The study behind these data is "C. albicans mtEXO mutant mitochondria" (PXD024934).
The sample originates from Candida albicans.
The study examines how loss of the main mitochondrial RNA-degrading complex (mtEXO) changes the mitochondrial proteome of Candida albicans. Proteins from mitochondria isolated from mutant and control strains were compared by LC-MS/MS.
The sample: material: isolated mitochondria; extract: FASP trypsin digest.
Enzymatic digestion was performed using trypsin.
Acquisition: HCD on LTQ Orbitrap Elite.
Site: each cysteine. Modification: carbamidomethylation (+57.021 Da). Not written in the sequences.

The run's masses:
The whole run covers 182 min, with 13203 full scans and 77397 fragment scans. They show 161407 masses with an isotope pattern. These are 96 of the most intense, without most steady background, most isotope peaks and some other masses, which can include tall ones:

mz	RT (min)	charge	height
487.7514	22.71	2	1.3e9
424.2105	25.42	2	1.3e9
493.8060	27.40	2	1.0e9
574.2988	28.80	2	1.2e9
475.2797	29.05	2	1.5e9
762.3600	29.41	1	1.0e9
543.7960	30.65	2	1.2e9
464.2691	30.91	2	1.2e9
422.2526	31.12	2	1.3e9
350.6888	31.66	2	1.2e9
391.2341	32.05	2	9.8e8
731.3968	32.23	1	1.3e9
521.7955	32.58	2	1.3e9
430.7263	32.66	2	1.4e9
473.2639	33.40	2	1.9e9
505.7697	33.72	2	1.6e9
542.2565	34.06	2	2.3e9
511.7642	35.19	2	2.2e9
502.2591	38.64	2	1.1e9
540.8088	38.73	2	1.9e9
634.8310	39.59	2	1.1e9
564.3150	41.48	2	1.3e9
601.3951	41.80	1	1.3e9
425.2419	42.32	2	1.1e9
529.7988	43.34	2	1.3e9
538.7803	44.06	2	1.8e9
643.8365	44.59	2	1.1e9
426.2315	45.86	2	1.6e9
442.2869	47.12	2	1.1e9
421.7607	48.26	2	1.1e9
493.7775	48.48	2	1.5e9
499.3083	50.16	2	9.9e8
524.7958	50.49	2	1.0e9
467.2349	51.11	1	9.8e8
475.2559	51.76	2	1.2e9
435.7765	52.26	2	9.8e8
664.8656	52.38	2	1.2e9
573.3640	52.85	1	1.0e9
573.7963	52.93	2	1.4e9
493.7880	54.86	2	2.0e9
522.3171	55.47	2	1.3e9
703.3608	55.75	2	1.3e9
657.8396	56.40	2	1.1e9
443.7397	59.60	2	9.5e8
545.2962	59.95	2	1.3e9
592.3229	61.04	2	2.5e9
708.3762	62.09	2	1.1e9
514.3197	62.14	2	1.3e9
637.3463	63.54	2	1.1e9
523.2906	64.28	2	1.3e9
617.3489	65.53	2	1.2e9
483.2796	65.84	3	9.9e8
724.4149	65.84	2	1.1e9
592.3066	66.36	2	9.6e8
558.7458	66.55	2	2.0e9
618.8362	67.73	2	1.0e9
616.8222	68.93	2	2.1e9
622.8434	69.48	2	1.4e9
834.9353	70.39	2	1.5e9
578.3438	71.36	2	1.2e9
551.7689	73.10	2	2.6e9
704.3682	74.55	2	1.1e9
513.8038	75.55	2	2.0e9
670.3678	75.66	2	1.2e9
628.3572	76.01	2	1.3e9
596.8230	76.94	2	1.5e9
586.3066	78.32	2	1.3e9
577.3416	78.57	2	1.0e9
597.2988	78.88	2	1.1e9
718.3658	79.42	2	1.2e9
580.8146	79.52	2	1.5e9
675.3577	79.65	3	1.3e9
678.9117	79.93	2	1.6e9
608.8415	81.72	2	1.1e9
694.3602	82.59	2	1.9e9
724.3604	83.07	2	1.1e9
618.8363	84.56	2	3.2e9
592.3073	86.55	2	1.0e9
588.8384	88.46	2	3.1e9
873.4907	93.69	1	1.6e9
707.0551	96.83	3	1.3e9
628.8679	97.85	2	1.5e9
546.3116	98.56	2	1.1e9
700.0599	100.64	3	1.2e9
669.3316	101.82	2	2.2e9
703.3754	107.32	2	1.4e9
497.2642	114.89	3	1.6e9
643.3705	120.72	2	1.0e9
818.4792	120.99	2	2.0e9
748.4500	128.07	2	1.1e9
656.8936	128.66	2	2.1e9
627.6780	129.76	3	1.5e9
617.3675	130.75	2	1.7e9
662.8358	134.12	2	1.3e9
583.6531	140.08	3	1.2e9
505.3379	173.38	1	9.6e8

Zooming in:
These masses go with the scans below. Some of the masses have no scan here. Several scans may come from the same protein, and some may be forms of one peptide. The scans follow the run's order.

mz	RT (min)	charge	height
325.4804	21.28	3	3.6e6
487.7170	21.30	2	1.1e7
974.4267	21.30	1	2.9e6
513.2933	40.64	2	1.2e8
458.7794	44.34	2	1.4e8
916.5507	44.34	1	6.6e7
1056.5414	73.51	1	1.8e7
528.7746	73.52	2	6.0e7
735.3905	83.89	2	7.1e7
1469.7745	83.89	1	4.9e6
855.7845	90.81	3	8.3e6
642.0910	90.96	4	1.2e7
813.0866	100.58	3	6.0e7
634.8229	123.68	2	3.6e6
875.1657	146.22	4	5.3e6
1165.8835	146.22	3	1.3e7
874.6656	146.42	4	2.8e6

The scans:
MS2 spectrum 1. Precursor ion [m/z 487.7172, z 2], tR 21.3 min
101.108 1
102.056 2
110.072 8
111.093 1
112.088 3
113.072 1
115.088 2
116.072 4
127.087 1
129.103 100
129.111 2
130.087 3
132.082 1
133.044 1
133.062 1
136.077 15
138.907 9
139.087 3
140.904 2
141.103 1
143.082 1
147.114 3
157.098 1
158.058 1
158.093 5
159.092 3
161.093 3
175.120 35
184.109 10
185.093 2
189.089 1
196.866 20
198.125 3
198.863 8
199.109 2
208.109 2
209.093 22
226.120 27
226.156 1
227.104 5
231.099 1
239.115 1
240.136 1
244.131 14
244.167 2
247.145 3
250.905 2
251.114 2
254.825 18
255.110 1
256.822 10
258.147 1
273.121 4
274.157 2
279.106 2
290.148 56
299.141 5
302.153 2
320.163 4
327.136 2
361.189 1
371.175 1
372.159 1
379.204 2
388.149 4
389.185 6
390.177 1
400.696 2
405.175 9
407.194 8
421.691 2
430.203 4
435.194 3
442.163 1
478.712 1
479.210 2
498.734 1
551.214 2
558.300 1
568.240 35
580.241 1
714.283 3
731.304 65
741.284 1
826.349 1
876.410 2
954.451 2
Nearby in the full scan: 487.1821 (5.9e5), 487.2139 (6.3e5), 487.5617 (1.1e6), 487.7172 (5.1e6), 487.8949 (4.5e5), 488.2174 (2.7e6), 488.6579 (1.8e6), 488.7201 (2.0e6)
Shortlist:
1. DKYYDDR [0.99]
Source protein: Mitochondrial 54S ribosomal protein YmL40 (MRPL40, Q5A6S0)
Fragment matches:
ion	m/z
y1	175.120
y2	290.148
y3	405.175
y4	568.240
y5	731.304
y6 2+	430.203
b2	244.131
b3	407.194
y1-NH3	158.093
y2-NH3	273.121
y3-NH3	388.149
y4-NH3	551.214
y5-NH3	714.283
y6-NH3 2+	421.691
b2-H2O	226.120
b2-NH3	227.104
b3-H2O	389.185
a3	379.204
prec-H2O 2+	478.712
int. YY-CO	299.141
int. YY	327.136
int. YYD	442.163
immonium K	101.108
immonium R-NH3	112.088
immonium Y	136.077

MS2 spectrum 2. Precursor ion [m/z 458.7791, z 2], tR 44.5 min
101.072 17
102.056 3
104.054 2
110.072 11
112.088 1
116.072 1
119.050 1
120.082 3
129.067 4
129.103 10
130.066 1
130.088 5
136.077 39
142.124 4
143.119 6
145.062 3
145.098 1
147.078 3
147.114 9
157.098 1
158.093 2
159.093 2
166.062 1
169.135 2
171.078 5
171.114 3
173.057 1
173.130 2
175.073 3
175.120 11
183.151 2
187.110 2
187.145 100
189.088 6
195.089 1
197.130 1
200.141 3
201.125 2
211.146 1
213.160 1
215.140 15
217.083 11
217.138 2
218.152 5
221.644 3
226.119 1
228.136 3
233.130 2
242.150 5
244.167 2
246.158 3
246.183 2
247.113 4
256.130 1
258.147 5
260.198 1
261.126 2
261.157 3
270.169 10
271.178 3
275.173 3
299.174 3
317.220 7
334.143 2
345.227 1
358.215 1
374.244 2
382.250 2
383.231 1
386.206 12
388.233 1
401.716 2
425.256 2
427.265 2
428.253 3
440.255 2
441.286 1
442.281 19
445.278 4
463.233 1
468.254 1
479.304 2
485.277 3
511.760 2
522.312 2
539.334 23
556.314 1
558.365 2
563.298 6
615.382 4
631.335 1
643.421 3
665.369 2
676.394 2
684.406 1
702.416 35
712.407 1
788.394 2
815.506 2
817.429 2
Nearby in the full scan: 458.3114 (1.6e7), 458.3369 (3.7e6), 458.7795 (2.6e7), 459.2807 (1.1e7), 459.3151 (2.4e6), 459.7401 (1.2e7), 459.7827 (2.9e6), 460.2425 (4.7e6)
Shortlist:
1. TLSGLQVAK [0.99]
Source protein: Mitochondrial 54S ribosomal protein YmL40 (MRPL40, Q5A6S0)
Fragment matches:
ion	m/z
y1	147.114
y2	218.152
y3	317.220
y4	445.278
y5	558.365
y6	615.382
y7	702.416
y8	815.506
b2	215.140
y1-H2O	129.103
y1-NH3	130.088
y2-H2O	200.141
y2-NH3	201.125
y4-NH3	428.253
y7-H2O	684.406
b2-H2O	197.130
a2	187.145
int. LSG	258.147
int. GLQ	299.174
int. SGLQ	386.206
immonium Q	101.072

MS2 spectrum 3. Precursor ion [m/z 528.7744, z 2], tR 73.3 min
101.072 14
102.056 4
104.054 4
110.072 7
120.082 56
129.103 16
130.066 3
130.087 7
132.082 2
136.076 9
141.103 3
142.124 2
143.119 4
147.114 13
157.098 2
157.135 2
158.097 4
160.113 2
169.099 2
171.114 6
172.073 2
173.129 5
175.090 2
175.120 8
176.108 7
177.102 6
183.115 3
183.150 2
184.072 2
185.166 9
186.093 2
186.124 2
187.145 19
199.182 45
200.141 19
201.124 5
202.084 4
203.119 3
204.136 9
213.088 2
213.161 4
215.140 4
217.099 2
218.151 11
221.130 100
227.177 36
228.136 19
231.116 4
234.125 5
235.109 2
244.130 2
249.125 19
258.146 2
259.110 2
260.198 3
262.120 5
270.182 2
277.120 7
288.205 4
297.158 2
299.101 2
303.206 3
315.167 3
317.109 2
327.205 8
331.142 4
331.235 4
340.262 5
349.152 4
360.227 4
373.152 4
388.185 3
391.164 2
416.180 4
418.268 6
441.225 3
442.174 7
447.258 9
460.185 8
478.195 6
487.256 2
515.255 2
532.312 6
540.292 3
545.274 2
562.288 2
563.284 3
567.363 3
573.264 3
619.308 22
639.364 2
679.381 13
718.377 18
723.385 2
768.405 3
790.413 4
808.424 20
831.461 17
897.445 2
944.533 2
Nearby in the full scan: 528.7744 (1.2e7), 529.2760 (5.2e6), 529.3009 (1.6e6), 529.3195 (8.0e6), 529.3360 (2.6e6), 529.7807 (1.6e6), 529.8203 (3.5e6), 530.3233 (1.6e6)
Shortlist:
1. TFEFNSIAK [0.99]
Source protein: Mitochondrial 54S ribosomal protein YmL40 (MRPL40, Q5A6S0)
Fragment matches:
ion	m/z
y1	147.114
y2	218.151
y3	331.235
y4	418.268
y5	532.312
y6	679.381
y7	808.424
b2	249.125
y1-H2O	129.103
y1-NH3	130.087
y2-H2O	200.141
y2-NH3	201.124
y5-NH3 2+	258.146
y7-H2O	790.413
b2-H2O	231.116
a2	221.130
int. NSI-H2O	297.158
int. NSI	315.167
int. FNS-H2O	331.142
int. FNS	349.152
int. EFN-H2O	373.152
int. EFN	391.164
int. EFNS	478.195
immonium E	102.056
immonium F	120.082
Another precursor seems to contribute: LLLVGDSGVGK, 2+, precursor 529.32. Ions: y2 204.136, b2 227.177, y3 303.206, b3 340.262, y4 360.227, y5 447.258, y6 562.288, y7 619.308, y8 718.377, y9 831.461

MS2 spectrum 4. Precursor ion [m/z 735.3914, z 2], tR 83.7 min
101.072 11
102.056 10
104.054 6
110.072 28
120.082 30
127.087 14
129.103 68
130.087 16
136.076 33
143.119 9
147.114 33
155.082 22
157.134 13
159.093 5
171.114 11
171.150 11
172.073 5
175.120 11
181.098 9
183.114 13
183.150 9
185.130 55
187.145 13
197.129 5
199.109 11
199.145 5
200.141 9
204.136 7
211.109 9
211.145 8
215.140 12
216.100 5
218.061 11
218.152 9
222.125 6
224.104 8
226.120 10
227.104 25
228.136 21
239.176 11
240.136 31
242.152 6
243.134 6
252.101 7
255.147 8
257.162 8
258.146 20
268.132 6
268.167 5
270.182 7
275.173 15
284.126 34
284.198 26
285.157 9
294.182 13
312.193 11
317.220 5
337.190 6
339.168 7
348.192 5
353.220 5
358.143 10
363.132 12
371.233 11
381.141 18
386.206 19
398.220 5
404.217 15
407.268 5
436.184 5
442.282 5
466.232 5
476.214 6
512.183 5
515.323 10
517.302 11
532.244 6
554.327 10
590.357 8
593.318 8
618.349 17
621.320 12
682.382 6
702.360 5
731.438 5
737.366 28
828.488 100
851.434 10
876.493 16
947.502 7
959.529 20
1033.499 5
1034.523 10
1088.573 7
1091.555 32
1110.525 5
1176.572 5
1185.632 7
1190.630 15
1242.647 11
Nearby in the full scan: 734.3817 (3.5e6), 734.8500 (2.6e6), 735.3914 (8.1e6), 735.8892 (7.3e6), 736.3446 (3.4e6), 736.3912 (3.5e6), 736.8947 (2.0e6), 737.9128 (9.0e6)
Shortlist:
1. LNGPEMPLTIEQK [0.99]
Source protein: Mitochondrial 54S ribosomal protein YmL40 (MRPL40, Q5A6S0)
Fragment matches:
ion	m/z
y1	147.114
y2	275.173
y3	404.217
y4	517.302
y5	618.349
y6	731.438
y7	828.488
y8	959.529
y9	1088.573
y10	1185.632
y10 2+	593.318
y11	1242.647
b2	228.136
b3	285.157
y1-H2O	129.103
y1-NH3	130.087
y2-NH3	258.146
y3-H2O	386.206
b2-NH3	211.109
b3-NH3	268.132
a2	200.141
a3	257.162
int. GPE	284.126
int. PLT-H2O	294.182
int. PLT	312.193
int. PEM	358.143
int. PLTIEQ	682.382
immonium Q	101.072
immonium E	102.056
immonium M	104.054

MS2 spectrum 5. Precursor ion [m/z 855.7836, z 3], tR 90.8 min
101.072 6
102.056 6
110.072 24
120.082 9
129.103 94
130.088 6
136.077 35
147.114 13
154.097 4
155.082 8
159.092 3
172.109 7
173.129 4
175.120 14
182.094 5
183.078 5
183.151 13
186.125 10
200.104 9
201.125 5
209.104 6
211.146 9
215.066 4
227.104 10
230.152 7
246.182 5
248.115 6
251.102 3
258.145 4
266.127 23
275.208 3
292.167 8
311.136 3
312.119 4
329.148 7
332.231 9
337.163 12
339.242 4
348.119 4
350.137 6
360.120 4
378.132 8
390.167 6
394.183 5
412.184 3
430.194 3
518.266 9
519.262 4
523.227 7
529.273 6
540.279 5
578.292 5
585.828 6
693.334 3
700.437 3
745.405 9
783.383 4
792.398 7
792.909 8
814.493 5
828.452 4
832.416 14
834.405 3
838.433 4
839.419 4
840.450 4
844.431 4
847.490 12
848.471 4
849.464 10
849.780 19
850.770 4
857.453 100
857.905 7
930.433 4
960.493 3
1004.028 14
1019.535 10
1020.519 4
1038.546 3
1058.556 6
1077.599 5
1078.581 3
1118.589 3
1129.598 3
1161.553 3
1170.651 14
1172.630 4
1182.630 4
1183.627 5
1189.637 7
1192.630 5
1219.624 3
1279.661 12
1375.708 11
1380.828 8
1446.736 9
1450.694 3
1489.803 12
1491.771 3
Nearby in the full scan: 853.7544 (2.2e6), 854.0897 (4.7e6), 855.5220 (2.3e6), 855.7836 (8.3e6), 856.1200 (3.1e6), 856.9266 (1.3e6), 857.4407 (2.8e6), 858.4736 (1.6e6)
Shortlist:
1. QAETKPEYKPLSDEVQEFIGKK at M+1 [0.99]
Source protein: Mitochondrial 54S ribosomal protein YmL40 (MRPL40, Q5A6S0)
Fragment matches:
ion	m/z
y1	147.114
y2	275.208
y3	332.231
y9	1077.599
y10	1192.630
y11	1279.661
y13	1489.803
y13 2+	745.405
y17 2+	1004.028
y19 2+	1118.589
b2	200.104
b3	329.148
b4	430.194
y1-H2O	129.103
y1-NH3	130.088
y12-NH3	1375.708
b2-H2O	182.094
b2-NH3	183.078
b3-H2O	311.136
b3-NH3	312.119
b4-H2O	412.184
b5-H2O	540.279
b8-NH3	930.433
b9-H2O 2+	529.273
b10-NH3 2+	578.292
a1	101.072
a2	172.109
prec-NH3 3+	849.780
int. KPL	339.242
int. PEY	390.167
int. KPEY	518.266
immonium E	102.056
immonium F	120.082
immonium Y	136.077

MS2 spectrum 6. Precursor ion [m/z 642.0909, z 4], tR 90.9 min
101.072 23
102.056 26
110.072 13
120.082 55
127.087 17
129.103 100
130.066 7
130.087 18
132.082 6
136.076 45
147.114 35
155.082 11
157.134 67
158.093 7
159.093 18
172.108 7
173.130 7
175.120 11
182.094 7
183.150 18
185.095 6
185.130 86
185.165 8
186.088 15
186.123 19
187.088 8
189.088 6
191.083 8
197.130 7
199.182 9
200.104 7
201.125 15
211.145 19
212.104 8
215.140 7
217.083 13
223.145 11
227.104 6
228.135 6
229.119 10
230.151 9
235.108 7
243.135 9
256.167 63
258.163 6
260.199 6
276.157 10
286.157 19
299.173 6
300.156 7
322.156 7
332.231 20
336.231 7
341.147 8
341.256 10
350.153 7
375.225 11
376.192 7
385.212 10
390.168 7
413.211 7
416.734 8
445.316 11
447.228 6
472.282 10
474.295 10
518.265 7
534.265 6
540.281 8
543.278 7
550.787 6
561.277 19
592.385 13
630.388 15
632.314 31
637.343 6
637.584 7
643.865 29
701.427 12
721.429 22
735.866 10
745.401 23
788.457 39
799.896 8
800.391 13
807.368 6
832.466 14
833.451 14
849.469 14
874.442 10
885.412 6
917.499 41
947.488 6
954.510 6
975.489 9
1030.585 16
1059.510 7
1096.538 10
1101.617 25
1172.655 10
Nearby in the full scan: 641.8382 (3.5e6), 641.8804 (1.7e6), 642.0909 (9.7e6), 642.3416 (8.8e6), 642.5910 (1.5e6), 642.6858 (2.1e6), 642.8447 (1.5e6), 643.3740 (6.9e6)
Shortlist:
1. QAETKPEYKPLSDEVQEFIGKK at M+1 [0.90]
Source protein: Mitochondrial 54S ribosomal protein YmL40 (MRPL40, Q5A6S0)
Fragment matches:
ion	m/z
y1	147.114
y3	332.231
y4	445.316
y5	592.385
y6	721.429
y13 2+	745.401
y16 3+	637.343
b2	200.104
y1-H2O	129.103
y1-NH3	130.087
y7-NH3	832.466
y7-NH3 2+	416.734
b2-H2O	182.094
b5-H2O	540.281
b13-NH3 2+	735.866
b14-H2O 2+	799.896
b14-NH3 2+	800.391
a1	101.072
a2	172.108
prec-NH3 4+	637.584
int. PEY	390.168
int. EFIG	447.228
int. KPEY	518.265
immonium E	102.056
immonium F	120.082
immonium Y	136.076

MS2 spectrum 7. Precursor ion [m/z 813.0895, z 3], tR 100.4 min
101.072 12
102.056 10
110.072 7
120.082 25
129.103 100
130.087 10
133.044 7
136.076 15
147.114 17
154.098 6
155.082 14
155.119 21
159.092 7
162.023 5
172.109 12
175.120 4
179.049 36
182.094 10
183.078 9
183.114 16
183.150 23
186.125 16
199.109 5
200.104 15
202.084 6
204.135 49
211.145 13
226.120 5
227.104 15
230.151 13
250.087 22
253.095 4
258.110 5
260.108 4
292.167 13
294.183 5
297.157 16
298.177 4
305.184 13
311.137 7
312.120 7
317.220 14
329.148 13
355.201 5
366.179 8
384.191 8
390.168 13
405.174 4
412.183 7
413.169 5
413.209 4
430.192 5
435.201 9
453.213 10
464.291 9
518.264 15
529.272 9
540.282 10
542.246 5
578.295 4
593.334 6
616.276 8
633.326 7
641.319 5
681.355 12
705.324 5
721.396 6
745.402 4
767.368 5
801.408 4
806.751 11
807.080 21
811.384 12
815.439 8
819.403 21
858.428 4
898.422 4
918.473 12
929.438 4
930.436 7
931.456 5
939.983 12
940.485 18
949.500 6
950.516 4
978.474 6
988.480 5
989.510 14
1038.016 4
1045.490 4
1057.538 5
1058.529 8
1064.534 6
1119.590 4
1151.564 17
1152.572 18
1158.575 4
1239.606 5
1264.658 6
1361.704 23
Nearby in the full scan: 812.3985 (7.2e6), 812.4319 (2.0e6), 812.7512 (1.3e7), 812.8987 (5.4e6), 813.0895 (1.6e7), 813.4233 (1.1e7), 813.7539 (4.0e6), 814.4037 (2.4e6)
Shortlist:
1. QAETKPEYKPLSDEVQEFIGK at M+1 [0.99]
Source protein: Mitochondrial 54S ribosomal protein YmL40 (MRPL40, Q5A6S0)
Fragment matches:
ion	m/z
y1	147.114
y2	204.135
y3	317.220
y4	464.291
y5	593.334
y6	721.396
y8	949.500
y9	1064.534
y10	1151.564
y11	1264.658
y12	1361.704
y12 2+	681.355
y13 2+	745.402
y16 2+	939.983
b2	200.104
b3	329.148
b4	430.192
b15 2+	858.428
y1-H2O	129.103
y1-NH3	130.087
y2-H2O	186.125
b2-H2O	182.094
b2-NH3	183.078
b3-H2O	311.137
b3-NH3	312.120
b4-H2O	412.183
b4-NH3	413.169
b5-H2O	540.282
b7-NH3	767.368
b8-H2O	929.438
b9-H2O	1057.538
b9-NH3	1058.529
b9-H2O 2+	529.272
b10-NH3 2+	578.295
b17-NH3 2+	978.474
a1	101.072
a2	172.109
prec-H2O 3+	806.751
prec-NH3 3+	807.080
int. PLS	298.177
int. KPE	355.201
int. PEY	390.168
int. KPEY	518.264
int. PLSDE	542.246
int. PLSDEV	641.319
immonium E	102.056
immonium F	120.082
immonium Y	136.076
b8-H2O iso1	930.436
y16 2+ iso1	940.485
y10 iso1	1152.572

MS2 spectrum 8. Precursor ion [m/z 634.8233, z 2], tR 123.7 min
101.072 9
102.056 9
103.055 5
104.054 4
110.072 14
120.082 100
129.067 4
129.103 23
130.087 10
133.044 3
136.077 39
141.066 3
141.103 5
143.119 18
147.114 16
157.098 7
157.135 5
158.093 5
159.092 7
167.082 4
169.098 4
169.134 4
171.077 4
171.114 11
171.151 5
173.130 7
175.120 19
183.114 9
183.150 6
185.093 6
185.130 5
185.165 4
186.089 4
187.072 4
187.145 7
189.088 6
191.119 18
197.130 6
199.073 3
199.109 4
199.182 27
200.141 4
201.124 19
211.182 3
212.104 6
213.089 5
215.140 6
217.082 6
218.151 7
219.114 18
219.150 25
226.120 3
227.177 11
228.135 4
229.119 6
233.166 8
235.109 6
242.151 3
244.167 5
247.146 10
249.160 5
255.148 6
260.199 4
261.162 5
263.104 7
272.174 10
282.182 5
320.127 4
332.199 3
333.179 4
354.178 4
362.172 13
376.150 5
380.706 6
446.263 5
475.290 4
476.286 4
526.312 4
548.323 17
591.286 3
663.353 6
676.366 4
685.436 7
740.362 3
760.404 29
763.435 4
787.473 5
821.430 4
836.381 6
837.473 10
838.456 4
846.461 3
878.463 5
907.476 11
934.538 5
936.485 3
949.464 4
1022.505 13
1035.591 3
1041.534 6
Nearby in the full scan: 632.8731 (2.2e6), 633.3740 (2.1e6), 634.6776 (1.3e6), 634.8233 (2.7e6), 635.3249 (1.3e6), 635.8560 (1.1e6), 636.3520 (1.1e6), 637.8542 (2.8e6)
Shortlist:
1. VFDFPDYIPR [0.99]
Source protein: Mitochondrial 54S ribosomal protein YmL40 (MRPL40, Q5A6S0)
Fragment matches:
ion	m/z
y1	175.120
y2	272.174
y4	548.323
y5	663.353
y6	760.404
y6 2+	380.706
y7	907.476
y8	1022.505
b2	247.146
b3	362.172
y1-NH3	158.093
y2-NH3	255.148
a2	219.150
immonium F	120.082
immonium Y	136.077

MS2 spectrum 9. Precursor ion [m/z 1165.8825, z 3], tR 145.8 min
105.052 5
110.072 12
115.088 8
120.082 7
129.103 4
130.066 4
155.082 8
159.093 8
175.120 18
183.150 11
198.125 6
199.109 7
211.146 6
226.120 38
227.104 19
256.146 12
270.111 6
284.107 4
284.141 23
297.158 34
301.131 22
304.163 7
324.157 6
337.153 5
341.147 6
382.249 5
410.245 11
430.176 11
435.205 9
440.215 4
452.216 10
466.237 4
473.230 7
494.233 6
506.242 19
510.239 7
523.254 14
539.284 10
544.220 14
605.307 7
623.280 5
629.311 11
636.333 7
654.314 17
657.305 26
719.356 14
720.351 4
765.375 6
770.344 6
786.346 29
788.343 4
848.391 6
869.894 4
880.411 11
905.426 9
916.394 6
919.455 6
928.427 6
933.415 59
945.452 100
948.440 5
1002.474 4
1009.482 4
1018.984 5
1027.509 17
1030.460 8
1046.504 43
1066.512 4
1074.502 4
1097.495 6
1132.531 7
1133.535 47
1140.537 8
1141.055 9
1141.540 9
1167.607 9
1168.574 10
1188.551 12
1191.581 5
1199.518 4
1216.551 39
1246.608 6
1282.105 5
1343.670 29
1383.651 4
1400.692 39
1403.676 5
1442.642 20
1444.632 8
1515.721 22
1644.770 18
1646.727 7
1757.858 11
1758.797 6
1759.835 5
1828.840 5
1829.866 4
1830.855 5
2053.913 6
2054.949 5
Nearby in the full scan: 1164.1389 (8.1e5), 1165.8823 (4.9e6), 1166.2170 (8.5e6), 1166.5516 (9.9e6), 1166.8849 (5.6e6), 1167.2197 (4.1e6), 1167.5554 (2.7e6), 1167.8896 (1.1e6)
Shortlist:
1. YHENIEFPWPEPQALEDGPLSTPENVAMER [0.99]
Source protein: Mitochondrial 54S ribosomal protein YmL40 (MRPL40, Q5A6S0)
Fragment matches:
ion	m/z
y1	175.120
y2	304.163
y3	435.205
y4	506.242
y5	605.307
y6	719.356
y7	848.391
y8	945.452
y8 2+	473.230
y9	1046.504
y10	1133.535
y11	1246.608
y12	1343.670
y13	1400.692
y14	1515.721
y15	1644.770
y16	1757.858
y19 2+	1027.509
y21 2+	1140.537
y23 2+	1282.105
b2	301.131
b3	430.176
b4	544.220
b5	657.305
b6	786.346
b7	933.415
b8	1030.460
b9	1216.551
b11	1442.642
b12 2+	770.344
b14 2+	869.894
y8-NH3	928.427
y13-NH3	1383.651
y19-NH3 2+	1018.984
b7-NH3	916.394
b9-NH3	1199.518
a5	629.311
a7	905.426
a8	1002.474
a9	1188.551
int. GP	155.082
int. PL-CO	183.150
int. PQ-CO	198.125
int. TP	199.109
int. PL	211.146
int. PQ	226.120
int. PE	227.104
int. PW-CO	256.146
int. DGP	270.111
int. PW	284.141
int. PQA	297.158
int. PEP	324.157
int. PEN	341.147
int. PQAL	410.245
int. PENV	440.215
int. PEPQ	452.216
int. PWPE	510.239
int. PEPQA	523.254
int. PQALE	539.284
int. PQALED	654.314
immonium H	110.072
immonium F	120.082
immonium W	159.093

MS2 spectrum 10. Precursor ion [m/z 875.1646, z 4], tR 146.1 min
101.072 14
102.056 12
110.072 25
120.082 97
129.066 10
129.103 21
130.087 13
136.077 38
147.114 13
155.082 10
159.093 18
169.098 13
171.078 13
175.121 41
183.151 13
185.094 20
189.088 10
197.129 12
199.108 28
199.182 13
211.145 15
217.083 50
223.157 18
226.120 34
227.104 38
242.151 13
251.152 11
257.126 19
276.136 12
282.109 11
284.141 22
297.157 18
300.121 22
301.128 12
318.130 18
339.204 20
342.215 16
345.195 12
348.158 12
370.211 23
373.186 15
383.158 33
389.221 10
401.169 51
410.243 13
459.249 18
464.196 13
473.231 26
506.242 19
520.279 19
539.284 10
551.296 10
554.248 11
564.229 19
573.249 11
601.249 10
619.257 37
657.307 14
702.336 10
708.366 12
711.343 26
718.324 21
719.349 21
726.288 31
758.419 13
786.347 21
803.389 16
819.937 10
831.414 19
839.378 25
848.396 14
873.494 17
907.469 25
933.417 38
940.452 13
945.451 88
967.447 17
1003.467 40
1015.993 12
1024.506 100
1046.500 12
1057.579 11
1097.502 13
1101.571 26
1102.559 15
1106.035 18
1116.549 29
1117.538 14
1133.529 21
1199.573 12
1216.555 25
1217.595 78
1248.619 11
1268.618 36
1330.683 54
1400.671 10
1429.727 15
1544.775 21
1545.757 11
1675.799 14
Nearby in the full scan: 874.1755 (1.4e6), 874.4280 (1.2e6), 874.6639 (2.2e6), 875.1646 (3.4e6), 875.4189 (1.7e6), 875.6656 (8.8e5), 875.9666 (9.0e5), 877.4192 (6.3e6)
Shortlist:
1. YHENIEFPWPEPQALEDGPLSTPENVAMER at M+2 [0.85]
Source protein: Mitochondrial 54S ribosomal protein YmL40 (MRPL40, Q5A6S0)
Fragment matches:
ion	m/z
y1	175.121
y4	506.242
y6	719.349
y7	848.396
y8	945.451
y8 2+	473.231
y9	1046.500
y10	1133.529
y13	1400.671
b2	301.128
b5	657.307
b6	786.347
b7	933.417
b9	1216.555
y6-NH3	702.336
int. PQA	297.157
int. PQAL	410.243
int. PQALE	539.284
immonium Q	101.072
immonium E	102.056
immonium H	110.072
immonium F	120.082
immonium Y	136.077
immonium W	159.093

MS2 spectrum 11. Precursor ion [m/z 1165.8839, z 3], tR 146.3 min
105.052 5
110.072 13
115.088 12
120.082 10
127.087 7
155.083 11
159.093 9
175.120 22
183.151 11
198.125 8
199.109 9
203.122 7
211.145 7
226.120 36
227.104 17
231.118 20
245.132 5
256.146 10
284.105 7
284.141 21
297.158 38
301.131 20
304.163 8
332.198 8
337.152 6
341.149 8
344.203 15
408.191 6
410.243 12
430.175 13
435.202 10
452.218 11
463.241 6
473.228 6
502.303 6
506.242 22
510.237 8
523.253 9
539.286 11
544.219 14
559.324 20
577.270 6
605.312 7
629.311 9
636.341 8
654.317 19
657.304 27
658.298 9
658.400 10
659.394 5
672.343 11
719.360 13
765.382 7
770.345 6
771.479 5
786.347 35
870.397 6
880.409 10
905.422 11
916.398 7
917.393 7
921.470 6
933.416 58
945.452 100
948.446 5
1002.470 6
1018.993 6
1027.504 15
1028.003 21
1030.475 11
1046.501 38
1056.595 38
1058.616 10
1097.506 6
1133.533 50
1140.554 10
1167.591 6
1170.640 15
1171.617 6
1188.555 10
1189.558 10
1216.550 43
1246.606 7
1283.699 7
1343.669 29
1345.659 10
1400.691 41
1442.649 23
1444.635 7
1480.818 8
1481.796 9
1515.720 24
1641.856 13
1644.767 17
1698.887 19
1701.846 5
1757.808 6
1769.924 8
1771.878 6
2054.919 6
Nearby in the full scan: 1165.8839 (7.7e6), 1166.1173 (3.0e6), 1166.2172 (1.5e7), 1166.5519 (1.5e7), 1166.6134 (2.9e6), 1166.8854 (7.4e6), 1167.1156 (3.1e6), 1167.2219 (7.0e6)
Same precursor as scan 9. The peaks in common include scan 9's y9, y10, y12, y13, y14, y15, y19 2+ and y21 2+.
Shortlist:
1. YHENIEFPWPEPQALEDGPLSTPENVAMER [0.99]
Source protein: Mitochondrial 54S ribosomal protein YmL40 (MRPL40, Q5A6S0)
Fragment matches:
ion	m/z
y1	175.120
y2	304.163
y3	435.202
y4	506.242
y5	605.312
y6	719.360
y8	945.452
y8 2+	473.228
y9	1046.501
y10	1133.533
y12	1343.669
y12 2+	672.343
y13	1400.691
y14	1515.720
y15	1644.767
y19 2+	1027.504
y21 2+	1140.554
b2	301.131
b3	430.175
b4	544.219
b5	657.304
b6	786.347
b7	933.416
b8	1030.475
b9	1216.550
b11	1442.649
y19-NH3 2+	1018.993
b7-NH3	916.398
a5	629.311
a7	905.422
a8	1002.470
a9	1188.555
int. GP-CO	127.087
int. GP	155.083
int. PL-CO	183.151
int. PQ-CO	198.125
int. TP	199.109
int. PL	211.145
int. PQ	226.120
int. PE	227.104
int. FP	245.132
int. PW-CO	256.146
int. PW	284.141
int. PQA	297.158
int. PEN	341.149
int. PQAL	410.243
int. PEPQ	452.218
int. PWPE	510.237
int. PEPQA	523.253
int. PQALE	539.286
int. PEPQAL	636.341
int. PQALED	654.317
immonium H	110.072
immonium F	120.082
immonium W	159.093
b7-NH3 iso1	917.393
y19 2+ iso1	1028.003
a9 iso1	1189.558

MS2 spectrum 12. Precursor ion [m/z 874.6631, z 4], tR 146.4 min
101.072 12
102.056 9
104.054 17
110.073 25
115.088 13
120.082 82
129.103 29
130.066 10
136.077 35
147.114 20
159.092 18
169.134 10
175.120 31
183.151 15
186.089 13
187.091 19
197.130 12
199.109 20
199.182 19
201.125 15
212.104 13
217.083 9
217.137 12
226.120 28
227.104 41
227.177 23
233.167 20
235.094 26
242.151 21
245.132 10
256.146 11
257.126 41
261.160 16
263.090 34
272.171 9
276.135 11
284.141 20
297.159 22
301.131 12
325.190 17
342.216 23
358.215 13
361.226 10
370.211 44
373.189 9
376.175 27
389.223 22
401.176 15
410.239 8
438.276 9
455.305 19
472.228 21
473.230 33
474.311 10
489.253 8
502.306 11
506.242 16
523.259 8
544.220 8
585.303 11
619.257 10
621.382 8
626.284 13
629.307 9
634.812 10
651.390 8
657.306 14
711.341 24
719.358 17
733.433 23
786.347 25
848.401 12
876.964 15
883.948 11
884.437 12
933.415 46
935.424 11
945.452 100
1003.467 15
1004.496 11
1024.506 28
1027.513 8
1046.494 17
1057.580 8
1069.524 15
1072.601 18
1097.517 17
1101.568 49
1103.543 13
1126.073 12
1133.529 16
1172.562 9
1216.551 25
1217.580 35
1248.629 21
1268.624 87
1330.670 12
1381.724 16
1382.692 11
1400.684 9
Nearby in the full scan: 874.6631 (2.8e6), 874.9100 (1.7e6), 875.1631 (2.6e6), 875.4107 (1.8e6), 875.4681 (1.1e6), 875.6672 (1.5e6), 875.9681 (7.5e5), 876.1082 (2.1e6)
The same neutral mass as scan 9, in a different charge state. Recurring here: scan 9's y6, y7, y8, y8 2+, y9, y10, y13 and y19 2+.
Shortlist:
1. YHENIEFPWPEPQALEDGPLSTPENVAMER [0.99]
Source protein: Mitochondrial 54S ribosomal protein YmL40 (MRPL40, Q5A6S0)
Fragment matches:
ion	m/z
y1	175.120
y4	506.242
y6	719.358
y7	848.401
y8	945.452
y8 2+	473.230
y9	1046.494
y10	1133.529
y13	1400.684
y19 2+	1027.513
b2	301.131
b4	544.220
b5	657.306
b6	786.347
b7	933.415
b9	1216.551
y13-H2O	1382.692
a5	629.307
int. PQA	297.159
int. PEPQA	523.259
immonium Q	101.072
immonium E	102.056
immonium M	104.054
immonium H	110.073
immonium F	120.082
immonium Y	136.077
immonium W	159.092

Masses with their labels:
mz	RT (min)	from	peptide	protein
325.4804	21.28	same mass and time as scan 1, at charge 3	DKYYDDR	MRPL40
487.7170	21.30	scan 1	DKYYDDR	MRPL40
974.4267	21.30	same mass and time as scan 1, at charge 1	DKYYDDR	MRPL40
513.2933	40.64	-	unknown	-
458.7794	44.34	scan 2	TLSGLQVAK	MRPL40
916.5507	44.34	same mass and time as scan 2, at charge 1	TLSGLQVAK	MRPL40
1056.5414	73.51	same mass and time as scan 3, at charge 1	TFEFNSIAK	MRPL40
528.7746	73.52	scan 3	TFEFNSIAK	MRPL40
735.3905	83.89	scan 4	LNGPEMPLTIEQK	MRPL40
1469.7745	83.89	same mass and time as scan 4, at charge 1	LNGPEMPLTIEQK	MRPL40
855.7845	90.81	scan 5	QAETKPEYKPLSDEVQEFIGKK at M+1	MRPL40
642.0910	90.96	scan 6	QAETKPEYKPLSDEVQEFIGKK at M+1	MRPL40
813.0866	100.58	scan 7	QAETKPEYKPLSDEVQEFIGK at M+1	MRPL40
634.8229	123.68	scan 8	VFDFPDYIPR	MRPL40
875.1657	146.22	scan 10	YHENIEFPWPEPQALEDGPLSTPENVAMER at M+2	MRPL40
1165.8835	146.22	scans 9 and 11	YHENIEFPWPEPQALEDGPLSTPENVAMER	MRPL40
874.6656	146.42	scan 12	YHENIEFPWPEPQALEDGPLSTPENVAMER	MRPL40

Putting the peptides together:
- Scans 1, 2, 3, 4, 5, 6, 7, 8, 9, 10, 11 and 12: 8 peptides of Mitochondrial 54S ribosomal protein YmL40 (MRPL40, Q5A6S0). These scans cover residues 112-121, 149-155, 167-205, 227-248 and 258-279 of its 338 residues.